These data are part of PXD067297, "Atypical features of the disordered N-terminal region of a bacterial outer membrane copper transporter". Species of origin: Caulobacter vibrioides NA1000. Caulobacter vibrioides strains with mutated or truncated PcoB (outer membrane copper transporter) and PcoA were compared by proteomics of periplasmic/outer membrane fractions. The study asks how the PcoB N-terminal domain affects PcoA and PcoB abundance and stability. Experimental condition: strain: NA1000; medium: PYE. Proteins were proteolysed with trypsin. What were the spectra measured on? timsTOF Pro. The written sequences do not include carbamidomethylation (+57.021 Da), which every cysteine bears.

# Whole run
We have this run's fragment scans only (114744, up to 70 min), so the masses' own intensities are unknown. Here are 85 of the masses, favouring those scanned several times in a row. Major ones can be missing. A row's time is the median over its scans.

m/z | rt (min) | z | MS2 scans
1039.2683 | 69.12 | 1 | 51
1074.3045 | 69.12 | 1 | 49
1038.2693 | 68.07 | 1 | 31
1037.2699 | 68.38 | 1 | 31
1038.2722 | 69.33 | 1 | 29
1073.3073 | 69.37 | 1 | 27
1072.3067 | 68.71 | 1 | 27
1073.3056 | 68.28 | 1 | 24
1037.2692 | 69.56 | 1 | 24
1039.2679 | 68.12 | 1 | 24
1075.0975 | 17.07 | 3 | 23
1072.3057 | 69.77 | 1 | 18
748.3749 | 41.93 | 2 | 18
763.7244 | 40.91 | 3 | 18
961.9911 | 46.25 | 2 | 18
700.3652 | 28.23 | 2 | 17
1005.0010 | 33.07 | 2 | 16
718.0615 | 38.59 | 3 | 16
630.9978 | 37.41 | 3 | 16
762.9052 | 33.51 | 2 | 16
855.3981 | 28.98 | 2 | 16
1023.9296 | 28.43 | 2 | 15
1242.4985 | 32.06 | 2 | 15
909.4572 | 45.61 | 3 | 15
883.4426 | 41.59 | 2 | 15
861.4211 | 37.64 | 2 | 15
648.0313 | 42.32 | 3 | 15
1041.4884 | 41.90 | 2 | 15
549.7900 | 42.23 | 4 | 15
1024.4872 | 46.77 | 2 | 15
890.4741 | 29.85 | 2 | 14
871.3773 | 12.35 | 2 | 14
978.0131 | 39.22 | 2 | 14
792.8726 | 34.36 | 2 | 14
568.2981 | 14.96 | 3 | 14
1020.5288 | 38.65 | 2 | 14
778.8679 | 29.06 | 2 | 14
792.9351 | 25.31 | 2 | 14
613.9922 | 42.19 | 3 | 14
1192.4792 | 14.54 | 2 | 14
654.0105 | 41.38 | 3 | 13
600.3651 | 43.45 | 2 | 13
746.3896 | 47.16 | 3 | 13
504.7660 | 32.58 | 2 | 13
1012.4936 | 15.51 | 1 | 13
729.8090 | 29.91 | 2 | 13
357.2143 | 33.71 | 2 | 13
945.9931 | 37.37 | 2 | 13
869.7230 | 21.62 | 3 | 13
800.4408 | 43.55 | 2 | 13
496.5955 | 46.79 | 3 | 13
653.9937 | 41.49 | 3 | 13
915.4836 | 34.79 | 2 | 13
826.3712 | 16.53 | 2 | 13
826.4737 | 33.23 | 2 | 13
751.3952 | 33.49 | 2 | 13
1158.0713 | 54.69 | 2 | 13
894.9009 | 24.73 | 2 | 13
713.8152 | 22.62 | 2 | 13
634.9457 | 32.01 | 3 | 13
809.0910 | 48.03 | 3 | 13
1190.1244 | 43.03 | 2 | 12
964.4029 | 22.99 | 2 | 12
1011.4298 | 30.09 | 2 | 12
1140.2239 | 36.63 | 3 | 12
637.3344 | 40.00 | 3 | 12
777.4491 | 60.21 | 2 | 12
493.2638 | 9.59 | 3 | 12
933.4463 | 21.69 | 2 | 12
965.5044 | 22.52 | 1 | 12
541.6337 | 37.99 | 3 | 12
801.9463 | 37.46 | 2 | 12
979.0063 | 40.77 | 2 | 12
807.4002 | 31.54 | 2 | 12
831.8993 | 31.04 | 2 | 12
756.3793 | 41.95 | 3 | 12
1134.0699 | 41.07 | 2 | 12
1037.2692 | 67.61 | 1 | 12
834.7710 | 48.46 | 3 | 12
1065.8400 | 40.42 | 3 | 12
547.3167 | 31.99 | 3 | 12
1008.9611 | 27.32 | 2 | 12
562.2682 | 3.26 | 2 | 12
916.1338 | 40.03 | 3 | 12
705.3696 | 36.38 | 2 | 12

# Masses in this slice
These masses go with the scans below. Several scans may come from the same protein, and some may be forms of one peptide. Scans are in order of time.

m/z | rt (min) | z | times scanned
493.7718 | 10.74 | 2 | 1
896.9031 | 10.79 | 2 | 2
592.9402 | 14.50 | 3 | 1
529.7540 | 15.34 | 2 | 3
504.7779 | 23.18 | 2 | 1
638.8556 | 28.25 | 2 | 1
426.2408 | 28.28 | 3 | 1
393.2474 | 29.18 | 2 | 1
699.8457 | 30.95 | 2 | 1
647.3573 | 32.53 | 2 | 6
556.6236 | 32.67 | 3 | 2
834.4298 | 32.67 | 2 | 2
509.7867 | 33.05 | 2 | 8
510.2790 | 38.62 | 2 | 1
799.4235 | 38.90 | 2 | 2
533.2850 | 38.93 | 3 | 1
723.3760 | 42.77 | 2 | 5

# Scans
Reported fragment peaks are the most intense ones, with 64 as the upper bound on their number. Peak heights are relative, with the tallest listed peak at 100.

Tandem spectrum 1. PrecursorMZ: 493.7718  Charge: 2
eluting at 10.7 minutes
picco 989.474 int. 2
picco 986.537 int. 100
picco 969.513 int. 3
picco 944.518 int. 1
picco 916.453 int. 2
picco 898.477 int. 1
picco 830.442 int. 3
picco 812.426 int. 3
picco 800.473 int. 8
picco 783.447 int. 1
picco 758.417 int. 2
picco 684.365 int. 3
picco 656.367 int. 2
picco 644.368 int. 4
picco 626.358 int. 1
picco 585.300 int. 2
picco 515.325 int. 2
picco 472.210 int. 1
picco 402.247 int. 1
Possible identities:
* ADRELVQR 99%
Protein: Chemotaxis receiver domain protein cheYII (CCNA_00446, A0A0H3C4P3)
Peak labels:
picco 989.474 int. 2 = ?
picco 986.537 int. 100 = precursor
picco 969.513 int. 3 = ?
picco 944.518 int. 1 = ?
picco 916.453 int. 2 = ?
picco 898.477 int. 1 = y7-NH3
picco 830.442 int. 3 = ?
picco 812.426 int. 3 = b7
picco 800.473 int. 8 = y6
picco 783.447 int. 1 = y6-NH3
picco 758.417 int. 2 = ?
picco 684.365 int. 3 = b6
picco 656.367 int. 2 = a6
picco 644.368 int. 4 = y5
picco 626.358 int. 1 = y5-H2O
picco 585.300 int. 2 = b5
picco 515.325 int. 2 = y4
picco 472.210 int. 1 = b4
picco 402.247 int. 1 = y3

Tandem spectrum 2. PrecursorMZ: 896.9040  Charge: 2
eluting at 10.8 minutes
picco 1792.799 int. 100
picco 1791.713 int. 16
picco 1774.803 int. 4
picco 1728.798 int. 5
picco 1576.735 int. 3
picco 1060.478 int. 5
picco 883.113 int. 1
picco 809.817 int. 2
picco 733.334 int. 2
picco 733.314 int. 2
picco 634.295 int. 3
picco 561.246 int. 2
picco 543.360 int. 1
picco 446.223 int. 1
Possible identities:
* TDKTDTAPEGETPM[+15.9949]QR 90%
Protein: Uncharacterized protein (CCNA_01079, A0A0H3C8K8)
Peak labels:
picco 1792.799 int. 100 = precursor
picco 1791.713 int. 16 = ?
picco 1774.803 int. 4 = ?
picco 1728.798 int. 5 = ?
picco 1576.735 int. 3 = y14
picco 1060.478 int. 5 = y9
picco 883.113 int. 1 = ?
picco 809.817 int. 2 = ?
picco 733.334 int. 2 = b7
picco 733.314 int. 2 = ?
picco 634.295 int. 3 = ?
picco 561.246 int. 2 = b5
picco 543.360 int. 1 = ?
picco 446.223 int. 1 = b4

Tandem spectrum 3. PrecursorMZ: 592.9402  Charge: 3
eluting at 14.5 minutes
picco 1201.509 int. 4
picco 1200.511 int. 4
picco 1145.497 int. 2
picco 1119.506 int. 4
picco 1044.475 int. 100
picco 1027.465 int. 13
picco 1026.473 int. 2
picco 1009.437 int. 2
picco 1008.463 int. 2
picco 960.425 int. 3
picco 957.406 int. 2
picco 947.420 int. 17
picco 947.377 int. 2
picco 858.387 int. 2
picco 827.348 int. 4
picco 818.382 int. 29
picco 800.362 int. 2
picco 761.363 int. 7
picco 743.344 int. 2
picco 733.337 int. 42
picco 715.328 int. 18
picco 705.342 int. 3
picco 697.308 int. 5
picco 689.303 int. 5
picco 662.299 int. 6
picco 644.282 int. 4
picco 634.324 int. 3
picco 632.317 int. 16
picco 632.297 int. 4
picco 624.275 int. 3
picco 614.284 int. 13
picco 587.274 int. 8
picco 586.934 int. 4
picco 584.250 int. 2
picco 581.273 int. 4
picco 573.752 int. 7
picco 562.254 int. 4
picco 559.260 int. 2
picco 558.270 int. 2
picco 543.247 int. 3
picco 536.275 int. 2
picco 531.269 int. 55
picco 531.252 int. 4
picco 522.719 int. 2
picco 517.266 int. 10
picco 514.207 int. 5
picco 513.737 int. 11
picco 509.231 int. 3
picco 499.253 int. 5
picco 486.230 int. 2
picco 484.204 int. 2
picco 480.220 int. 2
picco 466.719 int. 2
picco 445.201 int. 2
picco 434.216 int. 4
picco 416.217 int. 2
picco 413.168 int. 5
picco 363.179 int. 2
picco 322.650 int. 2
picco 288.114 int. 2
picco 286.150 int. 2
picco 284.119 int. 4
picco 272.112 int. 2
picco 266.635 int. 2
Possible identities:
* TDKTDTAPEGETPMQR 99%
Protein: Uncharacterized protein (CCNA_01079, A0A0H3C8K8)
Peak labels:
picco 1201.509 int. 4 = ?
picco 1200.511 int. 4 = ?
picco 1145.497 int. 2 = b11
picco 1119.506 int. 4 = ?
picco 1044.475 int. 100 = y9
picco 1027.465 int. 13 = ?
picco 1026.473 int. 2 = y9-H2O
picco 1009.437 int. 2 = ?
picco 1008.463 int. 2 = ?
picco 960.425 int. 3 = ?
picco 957.406 int. 2 = ?
picco 947.420 int. 17 = y8
picco 947.377 int. 2 = ?
picco 858.387 int. 2 = ?
picco 827.348 int. 4 = ?
picco 818.382 int. 29 = y7
picco 800.362 int. 2 = y7-H2O
picco 761.363 int. 7 = y6
picco 743.344 int. 2 = y6-H2O
picco 733.337 int. 42 = b7
picco 715.328 int. 18 = b7-H2O
picco 705.342 int. 3 = a7
picco 697.308 int. 5 = ?
picco 689.303 int. 5 = ?
picco 662.299 int. 6 = b6
picco 644.282 int. 4 = b6-H2O
picco 634.324 int. 3 = ?
picco 632.317 int. 16 = y5
picco 632.297 int. 4 = ?
picco 624.275 int. 3 = ?
picco 614.284 int. 13 = ?
picco 587.274 int. 8 = ?
picco 586.934 int. 4 = precursor-H2O^3+
picco 584.250 int. 2 = ?
picco 581.273 int. 4 = ?
picco 573.752 int. 7 = ?
picco 562.254 int. 4 = ?
picco 559.260 int. 2 = y15^3+
picco 558.270 int. 2 = ?
picco 543.247 int. 3 = b5-H2O
picco 536.275 int. 2 = ?
picco 531.269 int. 55 = y4
picco 531.252 int. 4 = ?
picco 522.719 int. 2 = ?
picco 517.266 int. 10 = ?
picco 514.207 int. 5 = ?
picco 513.737 int. 11 = y9-H2O^2+
picco 509.231 int. 3 = ?
picco 499.253 int. 5 = ?
picco 486.230 int. 2 = ?
picco 484.204 int. 2 = ?
picco 480.220 int. 2 = b9^2+
picco 466.719 int. 2 = ?
picco 445.201 int. 2 = ?
picco 434.216 int. 4 = y3
picco 416.217 int. 2 = ?
picco 413.168 int. 5 = internal PEGE
picco 363.179 int. 2 = ?
picco 322.650 int. 2 = b6-H2O^2+
picco 288.114 int. 2 = ?
picco 286.150 int. 2 = y2-NH3
picco 284.119 int. 4 = ?
picco 272.112 int. 2 = ?
picco 266.635 int. 2 = ?

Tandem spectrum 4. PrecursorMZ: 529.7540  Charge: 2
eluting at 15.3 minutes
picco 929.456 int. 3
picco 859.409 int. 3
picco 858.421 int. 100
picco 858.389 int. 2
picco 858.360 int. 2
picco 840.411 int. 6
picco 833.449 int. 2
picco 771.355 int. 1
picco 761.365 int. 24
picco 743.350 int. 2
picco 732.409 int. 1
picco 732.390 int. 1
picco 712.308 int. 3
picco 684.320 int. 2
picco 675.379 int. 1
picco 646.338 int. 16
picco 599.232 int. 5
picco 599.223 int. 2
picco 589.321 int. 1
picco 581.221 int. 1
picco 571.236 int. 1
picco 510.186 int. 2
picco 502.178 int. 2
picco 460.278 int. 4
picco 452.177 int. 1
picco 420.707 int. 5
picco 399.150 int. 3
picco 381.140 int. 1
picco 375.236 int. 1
Possible identities:
* EAPDGEEALK 99%
Protein: Chemotaxis receiver domain protein cheYII (CCNA_00446, A0A0H3C4P3)
Peak labels:
picco 929.456 int. 3 = y9
picco 859.409 int. 3 = ?
picco 858.421 int. 100 = y8
picco 858.389 int. 2 = ?
picco 858.360 int. 2 = ?
picco 840.411 int. 6 = y8-H2O
picco 833.449 int. 2 = ?
picco 771.355 int. 1 = ?
picco 761.365 int. 24 = y7
picco 743.350 int. 2 = y7-H2O
picco 732.409 int. 1 = ?
picco 732.390 int. 1 = ?
picco 712.308 int. 3 = ?
picco 684.320 int. 2 = ?
picco 675.379 int. 1 = ?
picco 646.338 int. 16 = y6
picco 599.232 int. 5 = b6
picco 599.223 int. 2 = ?
picco 589.321 int. 1 = y5
picco 581.221 int. 1 = b6-H2O
picco 571.236 int. 1 = a6
picco 510.186 int. 2 = ?
picco 502.178 int. 2 = ?
picco 460.278 int. 4 = y4
picco 452.177 int. 1 = b5-H2O
picco 420.707 int. 5 = y8-H2O^2+
picco 399.150 int. 3 = internal PDGE
picco 381.140 int. 1 = ?
picco 375.236 int. 1 = ?

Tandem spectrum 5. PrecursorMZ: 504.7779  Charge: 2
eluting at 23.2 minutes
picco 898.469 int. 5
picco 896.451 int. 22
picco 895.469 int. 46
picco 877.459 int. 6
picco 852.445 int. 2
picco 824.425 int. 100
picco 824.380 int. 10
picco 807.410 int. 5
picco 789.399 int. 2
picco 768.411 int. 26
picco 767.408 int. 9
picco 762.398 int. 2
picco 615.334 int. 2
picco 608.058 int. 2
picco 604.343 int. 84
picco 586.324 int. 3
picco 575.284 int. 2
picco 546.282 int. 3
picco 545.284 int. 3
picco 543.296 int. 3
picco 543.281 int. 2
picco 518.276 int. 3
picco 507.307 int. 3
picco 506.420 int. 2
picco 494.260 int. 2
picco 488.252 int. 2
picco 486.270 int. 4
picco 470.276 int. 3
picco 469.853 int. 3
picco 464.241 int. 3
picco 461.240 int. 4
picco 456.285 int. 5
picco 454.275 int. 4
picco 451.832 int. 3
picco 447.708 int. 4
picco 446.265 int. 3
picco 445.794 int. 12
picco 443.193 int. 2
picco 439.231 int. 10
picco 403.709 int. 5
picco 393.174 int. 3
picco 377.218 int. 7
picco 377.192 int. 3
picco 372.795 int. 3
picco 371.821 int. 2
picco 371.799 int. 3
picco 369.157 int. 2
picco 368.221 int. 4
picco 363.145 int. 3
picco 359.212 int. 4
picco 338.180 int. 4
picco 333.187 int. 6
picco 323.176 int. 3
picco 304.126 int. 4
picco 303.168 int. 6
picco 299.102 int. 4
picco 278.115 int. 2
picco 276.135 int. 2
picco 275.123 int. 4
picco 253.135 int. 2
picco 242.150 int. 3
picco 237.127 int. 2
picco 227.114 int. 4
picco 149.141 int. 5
Possible identities:
* IAGYTGLASR 99%
Protein: 2-hydroxy-6-oxo-6-phenylhexa-2,4-dienoate hydrolase (CCNA_03749, A0A0H3CDX7)
Peak labels:
picco 898.469 int. 5 = ?
picco 896.451 int. 22 = ?
picco 895.469 int. 46 = y9
picco 877.459 int. 6 = y9-H2O
picco 852.445 int. 2 = ?
picco 824.425 int. 100 = y8
picco 824.380 int. 10 = ?
picco 807.410 int. 5 = y8-NH3
picco 789.399 int. 2 = ?
picco 768.411 int. 26 = ?
picco 767.408 int. 9 = y7
picco 762.398 int. 2 = ?
picco 615.334 int. 2 = ?
picco 608.058 int. 2 = ?
picco 604.343 int. 84 = y6
picco 586.324 int. 3 = y6-H2O
picco 575.284 int. 2 = ?
picco 546.282 int. 3 = ?
picco 545.284 int. 3 = ?
picco 543.296 int. 3 = ?
picco 543.281 int. 2 = ?
picco 518.276 int. 3 = ?
picco 507.307 int. 3 = ?
picco 506.420 int. 2 = ?
picco 494.260 int. 2 = ?
picco 488.252 int. 2 = b5-H2O
picco 486.270 int. 4 = y5-NH3
picco 470.276 int. 3 = ?
picco 469.853 int. 3 = ?
picco 464.241 int. 3 = ?
picco 461.240 int. 4 = ?
picco 456.285 int. 5 = ?
picco 454.275 int. 4 = ?
picco 451.832 int. 3 = ?
picco 447.708 int. 4 = ?
picco 446.265 int. 3 = y4
picco 445.794 int. 12 = ?
picco 443.193 int. 2 = ?
picco 439.231 int. 10 = y9-H2O^2+
picco 403.709 int. 5 = y8-H2O^2+
picco 393.174 int. 3 = internal AGYT
picco 377.218 int. 7 = ?
picco 377.192 int. 3 = ?
picco 372.795 int. 3 = ?
picco 371.821 int. 2 = ?
picco 371.799 int. 3 = ?
picco 369.157 int. 2 = ?
picco 368.221 int. 4 = ?
picco 363.145 int. 3 = ?
picco 359.212 int. 4 = ?
picco 338.180 int. 4 = ?
picco 333.187 int. 6 = y3
picco 323.176 int. 3 = ?
picco 304.126 int. 4 = ?
picco 303.168 int. 6 = ?
picco 299.102 int. 4 = ?
picco 278.115 int. 2 = ?
picco 276.135 int. 2 = ?
picco 275.123 int. 4 = ?
picco 253.135 int. 2 = ?
picco 242.150 int. 3 = b3
picco 237.127 int. 2 = ?
picco 227.114 int. 4 = ?
picco 149.141 int. 5 = ?

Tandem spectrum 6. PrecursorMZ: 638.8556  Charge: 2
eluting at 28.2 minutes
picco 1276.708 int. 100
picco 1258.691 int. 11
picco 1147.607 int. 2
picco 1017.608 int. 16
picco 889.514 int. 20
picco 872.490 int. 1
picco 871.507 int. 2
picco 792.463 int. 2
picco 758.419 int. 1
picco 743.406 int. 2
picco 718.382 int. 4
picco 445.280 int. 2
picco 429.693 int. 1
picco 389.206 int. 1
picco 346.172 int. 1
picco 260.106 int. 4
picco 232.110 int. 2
Possible identities:
* CVKPFTVQGLK 90%
Protein: Chemotaxis receiver domain protein cheYII (CCNA_00446, A0A0H3C4P3)
Peak labels:
picco 1276.708 int. 100 = precursor
picco 1258.691 int. 11 = ?
picco 1147.607 int. 2 = ?
picco 1017.608 int. 16 = y9
picco 889.514 int. 20 = y8
picco 872.490 int. 1 = y8-NH3
picco 871.507 int. 2 = y8-H2O
picco 792.463 int. 2 = y7
picco 758.419 int. 1 = ?
picco 743.406 int. 2 = ?
picco 718.382 int. 4 = ?
picco 445.280 int. 2 = y4
picco 429.693 int. 1 = ?
picco 389.206 int. 1 = ?
picco 346.172 int. 1 = ?
picco 260.106 int. 4 = b2
picco 232.110 int. 2 = a2

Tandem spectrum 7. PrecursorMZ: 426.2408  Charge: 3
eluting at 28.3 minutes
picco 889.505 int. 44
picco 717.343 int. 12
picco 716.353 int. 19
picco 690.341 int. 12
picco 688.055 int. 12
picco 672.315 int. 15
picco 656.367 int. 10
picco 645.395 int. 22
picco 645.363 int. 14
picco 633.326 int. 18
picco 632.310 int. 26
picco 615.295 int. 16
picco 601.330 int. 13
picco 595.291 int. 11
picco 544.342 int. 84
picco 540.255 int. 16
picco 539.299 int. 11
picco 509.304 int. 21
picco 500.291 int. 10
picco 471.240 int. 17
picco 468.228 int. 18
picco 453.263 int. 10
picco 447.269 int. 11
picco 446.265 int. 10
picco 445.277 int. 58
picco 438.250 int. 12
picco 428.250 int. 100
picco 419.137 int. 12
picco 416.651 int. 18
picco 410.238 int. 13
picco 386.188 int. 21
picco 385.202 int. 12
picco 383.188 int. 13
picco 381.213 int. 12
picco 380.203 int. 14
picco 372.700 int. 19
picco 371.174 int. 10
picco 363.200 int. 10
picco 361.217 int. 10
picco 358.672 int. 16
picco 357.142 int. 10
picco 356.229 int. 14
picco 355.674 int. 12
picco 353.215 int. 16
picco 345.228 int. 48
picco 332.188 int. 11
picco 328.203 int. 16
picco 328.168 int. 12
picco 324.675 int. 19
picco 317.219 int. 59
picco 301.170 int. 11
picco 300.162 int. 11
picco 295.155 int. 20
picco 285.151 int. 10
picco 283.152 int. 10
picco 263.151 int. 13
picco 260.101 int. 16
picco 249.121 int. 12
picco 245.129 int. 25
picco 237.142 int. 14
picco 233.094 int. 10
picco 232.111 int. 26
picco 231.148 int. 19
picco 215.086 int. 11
The same neutral mass as scan 6, at another charge and at about the same time. The peaks in common include scan 6's b2, y4 and y8.
Possible identities:
* CVKPFTVQGLK 99%
Protein: Chemotaxis receiver domain protein cheYII (CCNA_00446, A0A0H3C4P3)
Peak labels:
picco 889.505 int. 44 = y8
picco 717.343 int. 12 = ?
picco 716.353 int. 19 = b6-NH3
picco 690.341 int. 12 = ?
picco 688.055 int. 12 = ?
picco 672.315 int. 15 = ?
picco 656.367 int. 10 = ?
picco 645.395 int. 22 = y6
picco 645.363 int. 14 = ?
picco 633.326 int. 18 = ?
picco 632.310 int. 26 = b5
picco 615.295 int. 16 = b5-NH3
picco 601.330 int. 13 = ?
picco 595.291 int. 11 = ?
picco 544.342 int. 84 = y5
picco 540.255 int. 16 = ?
picco 539.299 int. 11 = ?
picco 509.304 int. 21 = y9^2+
picco 500.291 int. 10 = y9-H2O^2+
picco 471.240 int. 17 = ?
picco 468.228 int. 18 = b4-NH3
picco 453.263 int. 10 = ?
picco 447.269 int. 11 = ?
picco 446.265 int. 10 = ?
picco 445.277 int. 58 = y4
picco 438.250 int. 12 = ?
picco 428.250 int. 100 = y4-NH3
picco 419.137 int. 12 = ?
picco 416.651 int. 18 = ?
picco 410.238 int. 13 = ?
picco 386.188 int. 21 = ?
picco 385.202 int. 12 = ?
picco 383.188 int. 13 = ?
picco 381.213 int. 12 = ?
picco 380.203 int. 14 = ?
picco 372.700 int. 19 = ?
picco 371.174 int. 10 = b3-NH3
picco 363.200 int. 10 = ?
picco 361.217 int. 10 = ?
picco 358.672 int. 16 = b6-NH3^2+
picco 357.142 int. 10 = ?
picco 356.229 int. 14 = ?
picco 355.674 int. 12 = ?
picco 353.215 int. 16 = ?
picco 345.228 int. 48 = ?
picco 332.188 int. 11 = ?
picco 328.203 int. 16 = ?
picco 328.168 int. 12 = ?
picco 324.675 int. 19 = ?
picco 317.219 int. 59 = y3
picco 301.170 int. 11 = ?
picco 300.162 int. 11 = ?
picco 295.155 int. 20 = ?
picco 285.151 int. 10 = ?
picco 283.152 int. 10 = ?
picco 263.151 int. 13 = ?
picco 260.101 int. 16 = b2
picco 249.121 int. 12 = internal FT
picco 245.129 int. 25 = internal PF
picco 237.142 int. 14 = ?
picco 233.094 int. 10 = ?
picco 232.111 int. 26 = a2
picco 231.148 int. 19 = ?
picco 215.086 int. 11 = ?

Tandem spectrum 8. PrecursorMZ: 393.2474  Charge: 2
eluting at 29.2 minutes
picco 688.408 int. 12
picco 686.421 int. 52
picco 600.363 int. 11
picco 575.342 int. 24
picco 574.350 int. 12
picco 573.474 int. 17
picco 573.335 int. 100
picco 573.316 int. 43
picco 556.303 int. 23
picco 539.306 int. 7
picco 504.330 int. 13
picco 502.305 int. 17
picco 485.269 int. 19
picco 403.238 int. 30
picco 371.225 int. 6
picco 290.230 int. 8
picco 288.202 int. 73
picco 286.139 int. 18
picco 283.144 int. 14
Possible identities:
* VLAVDIR 99%
Protein: 2-hydroxy-6-oxo-6-phenylhexa-2,4-dienoate hydrolase (CCNA_03749, A0A0H3CDX7)
Peak labels:
picco 688.408 int. 12 = ?
picco 686.421 int. 52 = y6
picco 600.363 int. 11 = ?
picco 575.342 int. 24 = ?
picco 574.350 int. 12 = ?
picco 573.474 int. 17 = ?
picco 573.335 int. 100 = y5
picco 573.316 int. 43 = ?
picco 556.303 int. 23 = y5-NH3
picco 539.306 int. 7 = ?
picco 504.330 int. 13 = ?
picco 502.305 int. 17 = y4
picco 485.269 int. 19 = y4-NH3
picco 403.238 int. 30 = y3
picco 371.225 int. 6 = ?
picco 290.230 int. 8 = ?
picco 288.202 int. 73 = y2
picco 286.139 int. 18 = internal AVD
picco 283.144 int. 14 = ?

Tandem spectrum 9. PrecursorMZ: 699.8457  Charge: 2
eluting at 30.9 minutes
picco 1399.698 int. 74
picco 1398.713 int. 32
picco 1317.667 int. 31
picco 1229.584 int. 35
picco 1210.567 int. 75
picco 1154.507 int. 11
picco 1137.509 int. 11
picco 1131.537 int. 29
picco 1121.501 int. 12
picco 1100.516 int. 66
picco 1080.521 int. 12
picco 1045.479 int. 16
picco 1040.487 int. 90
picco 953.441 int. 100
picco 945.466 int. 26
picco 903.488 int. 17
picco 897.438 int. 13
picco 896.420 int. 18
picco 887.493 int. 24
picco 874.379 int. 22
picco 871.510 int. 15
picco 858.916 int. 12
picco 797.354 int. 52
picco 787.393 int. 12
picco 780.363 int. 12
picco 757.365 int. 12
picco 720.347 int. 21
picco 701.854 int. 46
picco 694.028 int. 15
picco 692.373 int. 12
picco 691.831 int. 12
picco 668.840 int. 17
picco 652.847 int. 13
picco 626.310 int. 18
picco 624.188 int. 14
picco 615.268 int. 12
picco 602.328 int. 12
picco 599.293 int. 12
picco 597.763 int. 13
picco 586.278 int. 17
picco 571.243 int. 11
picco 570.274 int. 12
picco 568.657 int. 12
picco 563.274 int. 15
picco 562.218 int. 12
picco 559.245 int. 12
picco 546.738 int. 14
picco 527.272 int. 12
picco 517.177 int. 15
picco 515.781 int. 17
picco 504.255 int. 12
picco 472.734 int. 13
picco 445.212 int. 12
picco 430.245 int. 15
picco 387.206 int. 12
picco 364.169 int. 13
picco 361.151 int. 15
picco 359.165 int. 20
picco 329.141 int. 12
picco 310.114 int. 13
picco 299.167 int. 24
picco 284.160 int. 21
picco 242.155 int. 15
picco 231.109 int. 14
Possible identities:
* AVQFGVNNYCVK 85%
Protein: Chemotaxis receiver domain protein cheYII (CCNA_00446, A0A0H3C4P3)
Peak labels:
picco 1399.698 int. 74 = ?
picco 1398.713 int. 32 = ?
picco 1317.667 int. 31 = ?
picco 1229.584 int. 35 = ?
picco 1210.567 int. 75 = ?
picco 1154.507 int. 11 = ?
picco 1137.509 int. 11 = ?
picco 1131.537 int. 29 = ?
picco 1121.501 int. 12 = ?
picco 1100.516 int. 66 = y9
picco 1080.521 int. 12 = ?
picco 1045.479 int. 16 = ?
picco 1040.487 int. 90 = ?
picco 953.441 int. 100 = y8
picco 945.466 int. 26 = ?
picco 903.488 int. 17 = ?
picco 897.438 int. 13 = ?
picco 896.420 int. 18 = y7
picco 887.493 int. 24 = ?
picco 874.379 int. 22 = ?
picco 871.510 int. 15 = ?
picco 858.916 int. 12 = ?
picco 797.354 int. 52 = y6
picco 787.393 int. 12 = ?
picco 780.363 int. 12 = ?
picco 757.365 int. 12 = ?
picco 720.347 int. 21 = ?
picco 701.854 int. 46 = ?
picco 694.028 int. 15 = ?
picco 692.373 int. 12 = ?
picco 691.831 int. 12 = ?
picco 668.840 int. 17 = ?
picco 652.847 int. 13 = ?
picco 626.310 int. 18 = ?
picco 624.188 int. 14 = ?
picco 615.268 int. 12 = ?
picco 602.328 int. 12 = b6
picco 599.293 int. 12 = ?
picco 597.763 int. 13 = ?
picco 586.278 int. 17 = ?
picco 571.243 int. 11 = ?
picco 570.274 int. 12 = ?
picco 568.657 int. 12 = ?
picco 563.274 int. 15 = ?
picco 562.218 int. 12 = ?
picco 559.245 int. 12 = ?
picco 546.738 int. 14 = ?
picco 527.272 int. 12 = ?
picco 517.177 int. 15 = ?
picco 515.781 int. 17 = ?
picco 504.255 int. 12 = ?
picco 472.734 int. 13 = ?
picco 445.212 int. 12 = ?
picco 430.245 int. 15 = ?
picco 387.206 int. 12 = ?
picco 364.169 int. 13 = ?
picco 361.151 int. 15 = ?
picco 359.165 int. 20 = ?
picco 329.141 int. 12 = ?
picco 310.114 int. 13 = ?
picco 299.167 int. 24 = b3
picco 284.160 int. 21 = ?
picco 242.155 int. 15 = ?
picco 231.109 int. 14 = ?

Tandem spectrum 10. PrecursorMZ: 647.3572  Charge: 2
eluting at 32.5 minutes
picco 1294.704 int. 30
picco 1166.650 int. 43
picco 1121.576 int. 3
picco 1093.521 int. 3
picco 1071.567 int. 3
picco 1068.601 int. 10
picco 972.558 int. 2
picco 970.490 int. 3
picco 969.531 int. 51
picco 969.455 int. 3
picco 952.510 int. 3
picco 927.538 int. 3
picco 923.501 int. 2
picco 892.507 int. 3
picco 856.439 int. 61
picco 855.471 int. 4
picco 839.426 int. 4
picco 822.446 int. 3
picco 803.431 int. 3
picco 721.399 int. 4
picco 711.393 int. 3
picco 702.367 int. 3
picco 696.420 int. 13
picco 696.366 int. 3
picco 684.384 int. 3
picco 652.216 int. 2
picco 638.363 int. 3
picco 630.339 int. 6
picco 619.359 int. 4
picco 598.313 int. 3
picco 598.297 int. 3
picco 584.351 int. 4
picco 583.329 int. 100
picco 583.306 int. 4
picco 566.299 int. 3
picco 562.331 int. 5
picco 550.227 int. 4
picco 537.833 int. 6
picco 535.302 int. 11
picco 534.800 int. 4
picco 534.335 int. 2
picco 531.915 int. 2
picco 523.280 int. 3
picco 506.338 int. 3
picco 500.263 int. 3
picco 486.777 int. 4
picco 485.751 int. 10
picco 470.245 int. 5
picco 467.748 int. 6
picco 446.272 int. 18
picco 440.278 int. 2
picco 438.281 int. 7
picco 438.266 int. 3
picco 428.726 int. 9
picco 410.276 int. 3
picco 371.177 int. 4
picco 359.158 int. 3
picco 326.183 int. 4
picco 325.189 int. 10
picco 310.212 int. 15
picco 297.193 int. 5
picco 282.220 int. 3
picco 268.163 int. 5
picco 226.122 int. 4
Possible identities:
* GAPVICIHGLTR 99%
Protein: 2-hydroxy-6-oxo-6-phenylhexa-2,4-dienoate hydrolase (CCNA_03749, A0A0H3CDX7)
Peak labels:
picco 1294.704 int. 30 = ?
picco 1166.650 int. 43 = ?
picco 1121.576 int. 3 = ?
picco 1093.521 int. 3 = ?
picco 1071.567 int. 3 = ?
picco 1068.601 int. 10 = y9
picco 972.558 int. 2 = ?
picco 970.490 int. 3 = ?
picco 969.531 int. 51 = y8
picco 969.455 int. 3 = ?
picco 952.510 int. 3 = y8-NH3
picco 927.538 int. 3 = ?
picco 923.501 int. 2 = ?
picco 892.507 int. 3 = ?
picco 856.439 int. 61 = y7
picco 855.471 int. 4 = ?
picco 839.426 int. 4 = y7-NH3
picco 822.446 int. 3 = ?
picco 803.431 int. 3 = ?
picco 721.399 int. 4 = ?
picco 711.393 int. 3 = b7
picco 702.367 int. 3 = ?
picco 696.420 int. 13 = y6
picco 696.366 int. 3 = ?
picco 684.384 int. 3 = ?
picco 652.216 int. 2 = ?
picco 638.363 int. 3 = precursor-H2O^2+
picco 630.339 int. 6 = ?
picco 619.359 int. 4 = ?
picco 598.313 int. 3 = ?
picco 598.297 int. 3 = b6
picco 584.351 int. 4 = ?
picco 583.329 int. 100 = y5
picco 583.306 int. 4 = ?
picco 566.299 int. 3 = y5-NH3
picco 562.331 int. 5 = ?
picco 550.227 int. 4 = ?
picco 537.833 int. 6 = ?
picco 535.302 int. 11 = ?
picco 534.800 int. 4 = y9^2+
picco 534.335 int. 2 = ?
picco 531.915 int. 2 = ?
picco 523.280 int. 3 = ?
picco 506.338 int. 3 = ?
picco 500.263 int. 3 = ?
picco 486.777 int. 4 = ?
picco 485.751 int. 10 = ?
picco 470.245 int. 5 = internal PVIC
picco 467.748 int. 6 = ?
picco 446.272 int. 18 = y4
picco 440.278 int. 2 = ?
picco 438.281 int. 7 = ?
picco 438.266 int. 3 = b5
picco 428.726 int. 9 = y7^2+
picco 410.276 int. 3 = a5
picco 371.177 int. 4 = ?
picco 359.158 int. 3 = ?
picco 326.183 int. 4 = ?
picco 325.189 int. 10 = b4
picco 310.212 int. 15 = internal PVI
picco 297.193 int. 5 = a4
picco 282.220 int. 3 = ?
picco 268.163 int. 5 = ?
picco 226.122 int. 4 = b3

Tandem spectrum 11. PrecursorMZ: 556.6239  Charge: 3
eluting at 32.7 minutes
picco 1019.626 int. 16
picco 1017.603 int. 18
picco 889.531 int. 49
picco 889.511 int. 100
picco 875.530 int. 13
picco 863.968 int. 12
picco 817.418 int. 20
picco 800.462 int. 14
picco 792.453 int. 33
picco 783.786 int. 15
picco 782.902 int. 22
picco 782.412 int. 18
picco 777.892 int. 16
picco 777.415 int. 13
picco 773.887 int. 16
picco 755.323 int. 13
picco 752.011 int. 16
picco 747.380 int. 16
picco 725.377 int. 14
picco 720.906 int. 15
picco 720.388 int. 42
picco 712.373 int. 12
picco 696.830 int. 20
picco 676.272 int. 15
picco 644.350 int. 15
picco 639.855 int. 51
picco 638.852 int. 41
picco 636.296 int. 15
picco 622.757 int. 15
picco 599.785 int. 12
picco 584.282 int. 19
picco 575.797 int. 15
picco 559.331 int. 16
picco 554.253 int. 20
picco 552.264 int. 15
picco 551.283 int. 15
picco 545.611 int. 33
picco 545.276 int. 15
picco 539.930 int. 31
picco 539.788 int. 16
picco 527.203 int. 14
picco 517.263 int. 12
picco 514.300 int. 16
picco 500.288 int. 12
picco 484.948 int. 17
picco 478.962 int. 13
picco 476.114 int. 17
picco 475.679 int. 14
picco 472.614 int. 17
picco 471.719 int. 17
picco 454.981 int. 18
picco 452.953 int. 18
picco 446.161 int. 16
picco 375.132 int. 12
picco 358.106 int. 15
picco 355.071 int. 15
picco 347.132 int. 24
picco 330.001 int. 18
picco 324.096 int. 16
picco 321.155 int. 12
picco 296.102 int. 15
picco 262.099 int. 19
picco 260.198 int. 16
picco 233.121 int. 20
Relative to scan 6, this peptide measures about 391.15 Da heavier. The peaks in common include scan 6's y7, y8 and y9.
Possible identities:
* NNYCVKPFTVQGLK 99%
Protein: Chemotaxis receiver domain protein cheYII (CCNA_00446, A0A0H3C4P3)
Peak labels:
picco 1019.626 int. 16 = ?
picco 1017.603 int. 18 = y9
picco 889.531 int. 49 = ?
picco 889.511 int. 100 = y8
picco 875.530 int. 13 = ?
picco 863.968 int. 12 = ?
picco 817.418 int. 20 = ?
picco 800.462 int. 14 = ?
picco 792.453 int. 33 = y7
picco 783.786 int. 15 = ?
picco 782.902 int. 22 = ?
picco 782.412 int. 18 = ?
picco 777.892 int. 16 = ?
picco 777.415 int. 13 = y13^2+
picco 773.887 int. 16 = ?
picco 755.323 int. 13 = ?
picco 752.011 int. 16 = ?
picco 747.380 int. 16 = ?
picco 725.377 int. 14 = ?
picco 720.906 int. 15 = ?
picco 720.388 int. 42 = y12^2+
picco 712.373 int. 12 = ?
picco 696.830 int. 20 = ?
picco 676.272 int. 15 = ?
picco 644.350 int. 15 = ?
picco 639.855 int. 51 = ?
picco 638.852 int. 41 = y11^2+
picco 636.296 int. 15 = ?
picco 622.757 int. 15 = ?
picco 599.785 int. 12 = ?
picco 584.282 int. 19 = ?
picco 575.797 int. 15 = ?
picco 559.331 int. 16 = ?
picco 554.253 int. 20 = b9-NH3^2+
picco 552.264 int. 15 = ?
picco 551.283 int. 15 = ?
picco 545.611 int. 33 = ?
picco 545.276 int. 15 = ?
picco 539.930 int. 31 = ?
picco 539.788 int. 16 = ?
picco 527.203 int. 14 = ?
picco 517.263 int. 12 = ?
picco 514.300 int. 16 = ?
picco 500.288 int. 12 = ?
picco 484.948 int. 17 = ?
picco 478.962 int. 13 = ?
picco 476.114 int. 17 = ?
picco 475.679 int. 14 = ?
picco 472.614 int. 17 = ?
picco 471.719 int. 17 = ?
picco 454.981 int. 18 = ?
picco 452.953 int. 18 = ?
picco 446.161 int. 16 = ?
picco 375.132 int. 12 = b3-NH3
picco 358.106 int. 15 = ?
picco 355.071 int. 15 = ?
picco 347.132 int. 24 = ?
picco 330.001 int. 18 = ?
picco 324.096 int. 16 = ?
picco 321.155 int. 12 = ?
picco 296.102 int. 15 = ?
picco 262.099 int. 19 = ?
picco 260.198 int. 16 = y2
picco 233.121 int. 20 = ?

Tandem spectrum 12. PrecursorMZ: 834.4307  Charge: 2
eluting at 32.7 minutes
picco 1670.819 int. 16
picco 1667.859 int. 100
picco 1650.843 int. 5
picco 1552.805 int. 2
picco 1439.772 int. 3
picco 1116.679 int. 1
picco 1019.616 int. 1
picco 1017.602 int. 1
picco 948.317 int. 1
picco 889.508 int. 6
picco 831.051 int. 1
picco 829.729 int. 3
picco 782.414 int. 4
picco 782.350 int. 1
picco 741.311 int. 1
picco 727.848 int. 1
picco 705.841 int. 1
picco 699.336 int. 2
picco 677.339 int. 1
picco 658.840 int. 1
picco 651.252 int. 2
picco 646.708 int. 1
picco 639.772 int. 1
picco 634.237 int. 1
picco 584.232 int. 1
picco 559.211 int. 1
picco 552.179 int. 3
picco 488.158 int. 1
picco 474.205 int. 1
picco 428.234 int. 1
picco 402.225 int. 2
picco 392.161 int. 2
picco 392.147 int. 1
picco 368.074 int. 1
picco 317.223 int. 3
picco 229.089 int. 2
Against scan 7, this peptide measures about 391.15 Da heavier. The peaks in common include that scan's y3 and y8. Moved by the same mass: that scan's b2 to 651.252 (b5 here).
Possible identities:
* NNYCVKPFTVQGLK 90%
Protein: Chemotaxis receiver domain protein cheYII (CCNA_00446, A0A0H3C4P3)
Peak labels:
picco 1670.819 int. 16 = ?
picco 1667.859 int. 100 = precursor
picco 1650.843 int. 5 = ?
picco 1552.805 int. 2 = ?
picco 1439.772 int. 3 = y12
picco 1116.679 int. 1 = y10
picco 1019.616 int. 1 = ?
picco 1017.602 int. 1 = y9
picco 948.317 int. 1 = ?
picco 889.508 int. 6 = y8
picco 831.051 int. 1 = ?
picco 829.729 int. 3 = ?
picco 782.414 int. 4 = ?
picco 782.350 int. 1 = ?
picco 741.311 int. 1 = ?
picco 727.848 int. 1 = ?
picco 705.841 int. 1 = ?
picco 699.336 int. 2 = ?
picco 677.339 int. 1 = ?
picco 658.840 int. 1 = ?
picco 651.252 int. 2 = b5
picco 646.708 int. 1 = ?
picco 639.772 int. 1 = ?
picco 634.237 int. 1 = b5-NH3
picco 584.232 int. 1 = ?
picco 559.211 int. 1 = ?
picco 552.179 int. 3 = b4
picco 488.158 int. 1 = ?
picco 474.205 int. 1 = ?
picco 428.234 int. 1 = ?
picco 402.225 int. 2 = ?
picco 392.161 int. 2 = b3
picco 392.147 int. 1 = ?
picco 368.074 int. 1 = ?
picco 317.223 int. 3 = y3
picco 229.089 int. 2 = b2

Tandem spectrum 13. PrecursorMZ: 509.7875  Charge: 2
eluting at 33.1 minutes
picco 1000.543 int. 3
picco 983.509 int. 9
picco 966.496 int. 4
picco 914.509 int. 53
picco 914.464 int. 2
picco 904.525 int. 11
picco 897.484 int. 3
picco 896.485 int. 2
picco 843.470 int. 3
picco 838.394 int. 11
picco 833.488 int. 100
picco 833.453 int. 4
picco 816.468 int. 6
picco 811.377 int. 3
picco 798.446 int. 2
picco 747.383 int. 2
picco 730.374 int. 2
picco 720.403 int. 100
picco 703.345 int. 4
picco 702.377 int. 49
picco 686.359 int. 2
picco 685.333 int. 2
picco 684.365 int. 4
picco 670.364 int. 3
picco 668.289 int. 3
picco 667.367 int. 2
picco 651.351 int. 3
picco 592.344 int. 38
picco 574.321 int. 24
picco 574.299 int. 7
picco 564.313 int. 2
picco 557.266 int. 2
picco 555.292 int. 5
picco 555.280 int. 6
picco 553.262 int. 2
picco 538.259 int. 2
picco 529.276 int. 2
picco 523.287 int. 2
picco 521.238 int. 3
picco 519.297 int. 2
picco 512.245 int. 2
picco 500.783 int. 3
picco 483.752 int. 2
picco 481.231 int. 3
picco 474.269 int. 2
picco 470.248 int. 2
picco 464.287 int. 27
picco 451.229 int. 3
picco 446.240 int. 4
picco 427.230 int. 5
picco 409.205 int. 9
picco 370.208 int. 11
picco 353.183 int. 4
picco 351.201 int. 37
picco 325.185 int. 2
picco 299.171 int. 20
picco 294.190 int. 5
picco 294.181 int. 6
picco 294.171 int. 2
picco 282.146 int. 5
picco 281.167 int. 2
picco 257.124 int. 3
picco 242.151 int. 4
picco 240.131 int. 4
Possible identities:
* NALQQIGFK 99%
Protein: Chemotaxis receiver domain protein cheYII (CCNA_00446, A0A0H3C4P3)
Peak labels:
picco 1000.543 int. 3 = ?
picco 983.509 int. 9 = ?
picco 966.496 int. 4 = ?
picco 914.509 int. 53 = ?
picco 914.464 int. 2 = ?
picco 904.525 int. 11 = y8
picco 897.484 int. 3 = ?
picco 896.485 int. 2 = ?
picco 843.470 int. 3 = ?
picco 838.394 int. 11 = ?
picco 833.488 int. 100 = y7
picco 833.453 int. 4 = ?
picco 816.468 int. 6 = y7-NH3
picco 811.377 int. 3 = ?
picco 798.446 int. 2 = ?
picco 747.383 int. 2 = ?
picco 730.374 int. 2 = ?
picco 720.403 int. 100 = y6
picco 703.345 int. 4 = ?
picco 702.377 int. 49 = ?
picco 686.359 int. 2 = ?
picco 685.333 int. 2 = ?
picco 684.365 int. 4 = ?
picco 670.364 int. 3 = ?
picco 668.289 int. 3 = ?
picco 667.367 int. 2 = ?
picco 651.351 int. 3 = b6-NH3
picco 592.344 int. 38 = y5
picco 574.321 int. 24 = ?
picco 574.299 int. 7 = ?
picco 564.313 int. 2 = ?
picco 557.266 int. 2 = ?
picco 555.292 int. 5 = b5
picco 555.280 int. 6 = ?
picco 553.262 int. 2 = ?
picco 538.259 int. 2 = b5-NH3
picco 529.276 int. 2 = ?
picco 523.287 int. 2 = ?
picco 521.238 int. 3 = ?
picco 519.297 int. 2 = ?
picco 512.245 int. 2 = ?
picco 500.783 int. 3 = precursor-H2O^2+
picco 483.752 int. 2 = ?
picco 481.231 int. 3 = ?
picco 474.269 int. 2 = ?
picco 470.248 int. 2 = ?
picco 464.287 int. 27 = y4
picco 451.229 int. 3 = ?
picco 446.240 int. 4 = internal QIGF
picco 427.230 int. 5 = b4
picco 409.205 int. 9 = ?
picco 370.208 int. 11 = internal LQQ
picco 353.183 int. 4 = ?
picco 351.201 int. 37 = y3
picco 325.185 int. 2 = ?
picco 299.171 int. 20 = b3
picco 294.190 int. 5 = ?
picco 294.181 int. 6 = y2
picco 294.171 int. 2 = ?
picco 282.146 int. 5 = b3-NH3
picco 281.167 int. 2 = ?
picco 257.124 int. 3 = internal QQ
picco 242.151 int. 4 = internal LQ
picco 240.131 int. 4 = ?

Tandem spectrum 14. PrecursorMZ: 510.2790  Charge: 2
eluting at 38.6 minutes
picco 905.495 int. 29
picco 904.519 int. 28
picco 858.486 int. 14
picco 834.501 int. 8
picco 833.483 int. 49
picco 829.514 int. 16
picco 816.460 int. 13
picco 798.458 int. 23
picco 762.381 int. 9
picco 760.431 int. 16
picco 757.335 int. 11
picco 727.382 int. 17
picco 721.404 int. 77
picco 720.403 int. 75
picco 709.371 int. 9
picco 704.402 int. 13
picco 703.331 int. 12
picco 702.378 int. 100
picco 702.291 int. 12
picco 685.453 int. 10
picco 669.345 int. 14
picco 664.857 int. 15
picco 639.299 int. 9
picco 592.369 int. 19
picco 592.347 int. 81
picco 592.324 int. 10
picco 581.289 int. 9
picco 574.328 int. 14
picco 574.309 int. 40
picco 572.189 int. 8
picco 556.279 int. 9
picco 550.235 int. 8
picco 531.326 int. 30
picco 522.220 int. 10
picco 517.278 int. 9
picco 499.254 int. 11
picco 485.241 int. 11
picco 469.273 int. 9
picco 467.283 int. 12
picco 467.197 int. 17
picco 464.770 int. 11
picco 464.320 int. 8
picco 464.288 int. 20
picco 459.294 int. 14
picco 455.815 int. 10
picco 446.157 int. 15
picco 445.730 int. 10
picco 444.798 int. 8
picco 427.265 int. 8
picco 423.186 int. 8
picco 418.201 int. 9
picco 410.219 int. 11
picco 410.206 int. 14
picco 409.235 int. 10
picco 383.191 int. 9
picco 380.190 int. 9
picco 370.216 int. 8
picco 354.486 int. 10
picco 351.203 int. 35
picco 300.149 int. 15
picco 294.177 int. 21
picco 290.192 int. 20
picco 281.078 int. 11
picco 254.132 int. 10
Against scan 13, this peptide measures about 0.98 Da heavier. The peaks in common include that scan's y2, y3, y4, y5, y6, y7 and y8. Shifted by that mass: that scan's b5 to 556.279.
Possible identities:
* N[+0.9840]ALQQIGFK 98%
Protein: Chemotaxis receiver domain protein cheYII (CCNA_00446, A0A0H3C4P3)
Peak labels:
picco 905.495 int. 29 = ?
picco 904.519 int. 28 = y8
picco 858.486 int. 14 = ?
picco 834.501 int. 8 = ?
picco 833.483 int. 49 = y7
picco 829.514 int. 16 = ?
picco 816.460 int. 13 = y7-NH3
picco 798.458 int. 23 = ?
picco 762.381 int. 9 = ?
picco 760.431 int. 16 = ?
picco 757.335 int. 11 = ?
picco 727.382 int. 17 = ?
picco 721.404 int. 77 = ?
picco 720.403 int. 75 = y6
picco 709.371 int. 9 = ?
picco 704.402 int. 13 = ?
picco 703.331 int. 12 = ?
picco 702.378 int. 100 = ?
picco 702.291 int. 12 = ?
picco 685.453 int. 10 = ?
picco 669.345 int. 14 = b6
picco 664.857 int. 15 = ?
picco 639.299 int. 9 = ?
picco 592.369 int. 19 = ?
picco 592.347 int. 81 = y5
picco 592.324 int. 10 = ?
picco 581.289 int. 9 = ?
picco 574.328 int. 14 = ?
picco 574.309 int. 40 = ?
picco 572.189 int. 8 = ?
picco 556.279 int. 9 = b5
picco 550.235 int. 8 = ?
picco 531.326 int. 30 = ?
picco 522.220 int. 10 = ?
picco 517.278 int. 9 = ?
picco 499.254 int. 11 = ?
picco 485.241 int. 11 = ?
picco 469.273 int. 9 = ?
picco 467.283 int. 12 = ?
picco 467.197 int. 17 = ?
picco 464.770 int. 11 = ?
picco 464.320 int. 8 = ?
picco 464.288 int. 20 = y4
picco 459.294 int. 14 = ?
picco 455.815 int. 10 = ?
picco 446.157 int. 15 = ?
picco 445.730 int. 10 = ?
picco 444.798 int. 8 = ?
picco 427.265 int. 8 = ?
picco 423.186 int. 8 = ?
picco 418.201 int. 9 = ?
picco 410.219 int. 11 = ?
picco 410.206 int. 14 = b4-H2O
picco 409.235 int. 10 = ?
picco 383.191 int. 9 = ?
picco 380.190 int. 9 = ?
picco 370.216 int. 8 = ?
picco 354.486 int. 10 = ?
picco 351.203 int. 35 = y3
picco 300.149 int. 15 = ?
picco 294.177 int. 21 = y2
picco 290.192 int. 20 = ?
picco 281.078 int. 11 = ?
picco 254.132 int. 10 = ?

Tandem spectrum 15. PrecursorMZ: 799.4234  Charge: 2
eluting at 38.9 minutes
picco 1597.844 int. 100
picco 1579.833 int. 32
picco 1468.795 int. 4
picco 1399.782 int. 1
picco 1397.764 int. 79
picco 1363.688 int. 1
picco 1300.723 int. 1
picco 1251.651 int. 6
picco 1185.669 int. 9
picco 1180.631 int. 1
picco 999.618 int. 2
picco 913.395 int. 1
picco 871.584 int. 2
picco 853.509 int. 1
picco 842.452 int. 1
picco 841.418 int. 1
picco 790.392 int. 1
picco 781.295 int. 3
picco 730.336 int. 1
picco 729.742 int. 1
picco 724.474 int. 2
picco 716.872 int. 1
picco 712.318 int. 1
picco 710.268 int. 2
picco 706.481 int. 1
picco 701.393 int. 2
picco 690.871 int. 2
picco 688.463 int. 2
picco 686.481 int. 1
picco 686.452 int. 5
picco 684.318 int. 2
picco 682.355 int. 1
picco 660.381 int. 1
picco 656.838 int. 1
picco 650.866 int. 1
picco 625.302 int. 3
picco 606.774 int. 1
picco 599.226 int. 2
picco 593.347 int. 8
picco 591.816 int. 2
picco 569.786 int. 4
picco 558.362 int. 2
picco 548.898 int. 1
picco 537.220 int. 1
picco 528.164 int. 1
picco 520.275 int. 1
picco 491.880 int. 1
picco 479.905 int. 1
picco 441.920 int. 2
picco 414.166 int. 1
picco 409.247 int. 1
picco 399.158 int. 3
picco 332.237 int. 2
Relative to scan 4, the neutral mass is about 539.34 Da heavier. The peaks in common include that scan's b6. Moved by the same mass: scan 4's y4 to 999.618 (y9 here), y6 to 1185.669 (y11 here), y7 to 1300.723 (y12 here), y8 to 1397.764 (y13 here), y9 to 1468.795 (y14 here).
Possible identities:
* EAPDGEEALKNLLAK 99%
Protein: Chemotaxis receiver domain protein cheYII (CCNA_00446, A0A0H3C4P3)
Peak labels:
picco 1597.844 int. 100 = precursor
picco 1579.833 int. 32 = ?
picco 1468.795 int. 4 = y14
picco 1399.782 int. 1 = ?
picco 1397.764 int. 79 = y13
picco 1363.688 int. 1 = b13-NH3
picco 1300.723 int. 1 = y12
picco 1251.651 int. 6 = ?
picco 1185.669 int. 9 = y11
picco 1180.631 int. 1 = ?
picco 999.618 int. 2 = y9
picco 913.395 int. 1 = ?
picco 871.584 int. 2 = ?
picco 853.509 int. 1 = ?
picco 842.452 int. 1 = ?
picco 841.418 int. 1 = ?
picco 790.392 int. 1 = ?
picco 781.295 int. 3 = b8-H2O
picco 730.336 int. 1 = ?
picco 729.742 int. 1 = ?
picco 724.474 int. 2 = ?
picco 716.872 int. 1 = ?
picco 712.318 int. 1 = ?
picco 710.268 int. 2 = b7-H2O
picco 706.481 int. 1 = ?
picco 701.393 int. 2 = ?
picco 690.871 int. 2 = y13-NH3^2+
picco 688.463 int. 2 = ?
picco 686.481 int. 1 = ?
picco 686.452 int. 5 = y6
picco 684.318 int. 2 = ?
picco 682.355 int. 1 = ?
picco 660.381 int. 1 = ?
picco 656.838 int. 1 = ?
picco 650.866 int. 1 = y12^2+
picco 625.302 int. 3 = b12-H2O^2+
picco 606.774 int. 1 = ?
picco 599.226 int. 2 = b6
picco 593.347 int. 8 = y11^2+
picco 591.816 int. 2 = ?
picco 569.786 int. 4 = ?
picco 558.362 int. 2 = y5
picco 548.898 int. 1 = ?
picco 537.220 int. 1 = ?
picco 528.164 int. 1 = ?
picco 520.275 int. 1 = ?
picco 491.880 int. 1 = ?
picco 479.905 int. 1 = ?
picco 441.920 int. 2 = ?
picco 414.166 int. 1 = ?
picco 409.247 int. 1 = ?
picco 399.158 int. 3 = ?
picco 332.237 int. 2 = ?

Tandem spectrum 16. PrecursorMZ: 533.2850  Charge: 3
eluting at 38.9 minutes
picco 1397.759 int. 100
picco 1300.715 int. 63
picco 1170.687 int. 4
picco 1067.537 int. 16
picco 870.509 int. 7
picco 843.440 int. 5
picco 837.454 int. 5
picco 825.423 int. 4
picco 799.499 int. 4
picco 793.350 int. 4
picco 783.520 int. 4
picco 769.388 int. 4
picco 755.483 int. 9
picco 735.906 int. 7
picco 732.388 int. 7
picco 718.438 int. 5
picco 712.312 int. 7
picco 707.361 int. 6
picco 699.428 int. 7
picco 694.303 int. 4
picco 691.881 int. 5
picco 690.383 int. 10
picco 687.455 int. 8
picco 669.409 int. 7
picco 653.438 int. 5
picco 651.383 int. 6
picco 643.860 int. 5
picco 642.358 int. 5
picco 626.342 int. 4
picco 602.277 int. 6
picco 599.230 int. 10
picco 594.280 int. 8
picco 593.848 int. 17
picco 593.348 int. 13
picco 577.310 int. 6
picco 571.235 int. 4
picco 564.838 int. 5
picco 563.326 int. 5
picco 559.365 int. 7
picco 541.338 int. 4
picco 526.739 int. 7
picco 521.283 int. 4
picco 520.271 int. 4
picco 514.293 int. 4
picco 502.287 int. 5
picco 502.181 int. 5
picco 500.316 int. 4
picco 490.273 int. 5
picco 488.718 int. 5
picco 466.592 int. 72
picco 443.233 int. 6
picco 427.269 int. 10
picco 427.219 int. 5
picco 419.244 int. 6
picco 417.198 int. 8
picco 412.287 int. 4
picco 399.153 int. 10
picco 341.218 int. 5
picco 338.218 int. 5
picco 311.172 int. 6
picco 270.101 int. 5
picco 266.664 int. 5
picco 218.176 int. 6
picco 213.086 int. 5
The same neutral mass as scan 15, in a different charge state and at about the same time. Shared peaks include scan 15's b6, y11^2+, y12 and y13.
Possible identities:
* EAPDGEEALKNLLAK 55%
Protein: Chemotaxis receiver domain protein cheYII (CCNA_00446, A0A0H3C4P3), if the peptide is right
Peak labels:
picco 1397.759 int. 100 = y13
picco 1300.715 int. 63 = y12
picco 1170.687 int. 4 = ?
picco 1067.537 int. 16 = ?
picco 870.509 int. 7 = ?
picco 843.440 int. 5 = ?
picco 837.454 int. 5 = ?
picco 825.423 int. 4 = ?
picco 799.499 int. 4 = ?
picco 793.350 int. 4 = ?
picco 783.520 int. 4 = ?
picco 769.388 int. 4 = ?
picco 755.483 int. 9 = ?
picco 735.906 int. 7 = ?
picco 732.388 int. 7 = ?
picco 718.438 int. 5 = ?
picco 712.312 int. 7 = ?
picco 707.361 int. 6 = ?
picco 699.428 int. 7 = ?
picco 694.303 int. 4 = ?
picco 691.881 int. 5 = ?
picco 690.383 int. 10 = y13-H2O^2+
picco 687.455 int. 8 = ?
picco 669.409 int. 7 = ?
picco 653.438 int. 5 = ?
picco 651.383 int. 6 = ?
picco 643.860 int. 5 = ?
picco 642.358 int. 5 = y12-NH3^2+
picco 626.342 int. 4 = ?
picco 602.277 int. 6 = ?
picco 599.230 int. 10 = b6
picco 594.280 int. 8 = ?
picco 593.848 int. 17 = y11^2+ isotope
picco 593.348 int. 13 = y11^2+
picco 577.310 int. 6 = ?
picco 571.235 int. 4 = a6
picco 564.838 int. 5 = y10^2+
picco 563.326 int. 5 = ?
picco 559.365 int. 7 = ?
picco 541.338 int. 4 = y5-NH3
picco 526.739 int. 7 = ?
picco 521.283 int. 4 = ?
picco 520.271 int. 4 = ?
picco 514.293 int. 4 = ?
picco 502.287 int. 5 = ?
picco 502.181 int. 5 = ?
picco 500.316 int. 4 = y9^2+
picco 490.273 int. 5 = y14^3+
picco 488.718 int. 5 = ?
picco 466.592 int. 72 = y13^3+
picco 443.233 int. 6 = ?
picco 427.269 int. 10 = internal ALKN
picco 427.219 int. 5 = ?
picco 419.244 int. 6 = ?
picco 417.198 int. 8 = ?
picco 412.287 int. 4 = ?
picco 399.153 int. 10 = internal PDGE
picco 341.218 int. 5 = internal NLL
picco 338.218 int. 5 = ?
picco 311.172 int. 6 = ?
picco 270.101 int. 5 = ?
picco 266.664 int. 5 = ?
picco 218.176 int. 6 = ?
picco 213.086 int. 5 = ?

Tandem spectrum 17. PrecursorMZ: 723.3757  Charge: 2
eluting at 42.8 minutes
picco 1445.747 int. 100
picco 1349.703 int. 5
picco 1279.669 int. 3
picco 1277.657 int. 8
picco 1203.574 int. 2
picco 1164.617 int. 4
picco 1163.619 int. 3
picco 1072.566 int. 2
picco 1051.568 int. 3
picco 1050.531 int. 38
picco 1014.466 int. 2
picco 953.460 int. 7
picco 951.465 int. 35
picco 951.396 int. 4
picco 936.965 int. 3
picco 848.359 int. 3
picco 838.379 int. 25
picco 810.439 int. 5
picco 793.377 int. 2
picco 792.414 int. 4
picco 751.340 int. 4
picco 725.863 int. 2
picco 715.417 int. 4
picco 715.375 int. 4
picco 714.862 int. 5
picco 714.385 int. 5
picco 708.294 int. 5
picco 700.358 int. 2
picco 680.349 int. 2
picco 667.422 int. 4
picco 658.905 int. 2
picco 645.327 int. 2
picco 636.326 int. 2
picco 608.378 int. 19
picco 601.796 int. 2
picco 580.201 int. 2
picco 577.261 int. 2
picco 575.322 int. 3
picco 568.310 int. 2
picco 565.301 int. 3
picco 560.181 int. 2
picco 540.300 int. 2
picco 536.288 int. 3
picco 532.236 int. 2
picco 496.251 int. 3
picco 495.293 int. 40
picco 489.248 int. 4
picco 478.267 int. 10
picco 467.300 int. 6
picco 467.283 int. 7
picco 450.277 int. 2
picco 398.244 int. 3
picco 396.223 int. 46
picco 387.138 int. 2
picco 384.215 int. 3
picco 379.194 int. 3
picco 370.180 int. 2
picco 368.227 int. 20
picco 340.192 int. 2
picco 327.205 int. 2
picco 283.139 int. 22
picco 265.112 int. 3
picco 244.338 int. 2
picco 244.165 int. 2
Possible identities:
* PANLVISDFNMPK 99%
Protein: Chemotaxis receiver domain protein cheYII (CCNA_00446, A0A0H3C4P3)
Peak labels:
picco 1445.747 int. 100 = precursor
picco 1349.703 int. 5 = ?
picco 1279.669 int. 3 = ?
picco 1277.657 int. 8 = y11
picco 1203.574 int. 2 = ?
picco 1164.617 int. 4 = y10 isotope
picco 1163.619 int. 3 = y10
picco 1072.566 int. 2 = ?
picco 1051.568 int. 3 = ?
picco 1050.531 int. 38 = y9
picco 1014.466 int. 2 = ?
picco 953.460 int. 7 = ?
picco 951.465 int. 35 = y8
picco 951.396 int. 4 = ?
picco 936.965 int. 3 = ?
picco 848.359 int. 3 = ?
picco 838.379 int. 25 = y7
picco 810.439 int. 5 = b8
picco 793.377 int. 2 = ?
picco 792.414 int. 4 = b8-H2O
picco 751.340 int. 4 = y6
picco 725.863 int. 2 = ?
picco 715.417 int. 4 = ?
picco 715.375 int. 4 = ?
picco 714.862 int. 5 = precursor-NH3^2+
picco 714.385 int. 5 = precursor-H2O^2+
picco 708.294 int. 5 = ?
picco 700.358 int. 2 = ?
picco 680.349 int. 2 = ?
picco 667.422 int. 4 = ?
picco 658.905 int. 2 = ?
picco 645.327 int. 2 = ?
picco 636.326 int. 2 = y5
picco 608.378 int. 19 = b6
picco 601.796 int. 2 = ?
picco 580.201 int. 2 = ?
picco 577.261 int. 2 = ?
picco 575.322 int. 3 = ?
picco 568.310 int. 2 = ?
picco 565.301 int. 3 = ?
picco 560.181 int. 2 = ?
picco 540.300 int. 2 = ?
picco 536.288 int. 3 = ?
picco 532.236 int. 2 = ?
picco 496.251 int. 3 = ?
picco 495.293 int. 40 = b5
picco 489.248 int. 4 = y4
picco 478.267 int. 10 = b5-NH3
picco 467.300 int. 6 = a5
picco 467.283 int. 7 = ?
picco 450.277 int. 2 = ?
picco 398.244 int. 3 = ?
picco 396.223 int. 46 = b4
picco 387.138 int. 2 = ?
picco 384.215 int. 3 = ?
picco 379.194 int. 3 = b4-NH3
picco 370.180 int. 2 = ?
picco 368.227 int. 20 = a4
picco 340.192 int. 2 = ?
picco 327.205 int. 2 = internal NLV
picco 283.139 int. 22 = b3
picco 265.112 int. 3 = ?
picco 244.338 int. 2 = ?
picco 244.165 int. 2 = y2

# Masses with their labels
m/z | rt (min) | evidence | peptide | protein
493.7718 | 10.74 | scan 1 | ADRELVQR | Chemotaxis receiver domain protein cheYII (A0A0H3C4P3)
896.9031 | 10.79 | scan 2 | TDKTDTAPEGETPM[+15.9949]QR | Uncharacterized protein (A0A0H3C8K8)
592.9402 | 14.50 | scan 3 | TDKTDTAPEGETPMQR | Uncharacterized protein (A0A0H3C8K8)
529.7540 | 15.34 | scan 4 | EAPDGEEALK | Chemotaxis receiver domain protein cheYII (A0A0H3C4P3)
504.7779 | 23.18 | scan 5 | IAGYTGLASR | 2-hydroxy-6-oxo-6-phenylhexa-2,4-dienoate hydrolase (A0A0H3CDX7)
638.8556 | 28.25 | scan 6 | CVKPFTVQGLK | Chemotaxis receiver domain protein cheYII (A0A0H3C4P3)
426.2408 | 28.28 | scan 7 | CVKPFTVQGLK | Chemotaxis receiver domain protein cheYII (A0A0H3C4P3)
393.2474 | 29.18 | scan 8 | VLAVDIR | 2-hydroxy-6-oxo-6-phenylhexa-2,4-dienoate hydrolase (A0A0H3CDX7)
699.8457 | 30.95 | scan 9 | AVQFGVNNYCVK | Chemotaxis receiver domain protein cheYII (A0A0H3C4P3)
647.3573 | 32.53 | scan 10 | GAPVICIHGLTR | 2-hydroxy-6-oxo-6-phenylhexa-2,4-dienoate hydrolase (A0A0H3CDX7)
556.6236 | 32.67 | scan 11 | NNYCVKPFTVQGLK | Chemotaxis receiver domain protein cheYII (A0A0H3C4P3)
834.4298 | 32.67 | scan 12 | NNYCVKPFTVQGLK | Chemotaxis receiver domain protein cheYII (A0A0H3C4P3)
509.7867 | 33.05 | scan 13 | NALQQIGFK | Chemotaxis receiver domain protein cheYII (A0A0H3C4P3)
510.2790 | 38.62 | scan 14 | N[+0.9840]ALQQIGFK | Chemotaxis receiver domain protein cheYII (A0A0H3C4P3)
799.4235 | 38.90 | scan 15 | EAPDGEEALKNLLAK | Chemotaxis receiver domain protein cheYII (A0A0H3C4P3)
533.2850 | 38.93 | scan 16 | EAPDGEEALKNLLAK (uncertain) | Chemotaxis receiver domain protein cheYII (A0A0H3C4P3), if the peptide is right
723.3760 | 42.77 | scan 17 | PANLVISDFNMPK | Chemotaxis receiver domain protein cheYII (A0A0H3C4P3)

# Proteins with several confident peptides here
- Scans 1, 4, 6, 7, 9, 11, 12, 13, 14, 15 and 17: 8 peptides of Chemotaxis receiver domain protein cheYII (CCNA_00446, A0A0H3C4P3). These scans cover residues 24-32, 36-63 and 91-118 of its 129 residues. Scan 16 may belong here too.
- Scans 5, 8 and 10: 3 peptides of 2-hydroxy-6-oxo-6-phenylhexa-2,4-dienoate hydrolase (CCNA_03749, A0A0H3CDX7). These scans cover residues 30-41, 60-66 and 144-153 of its 300 residues.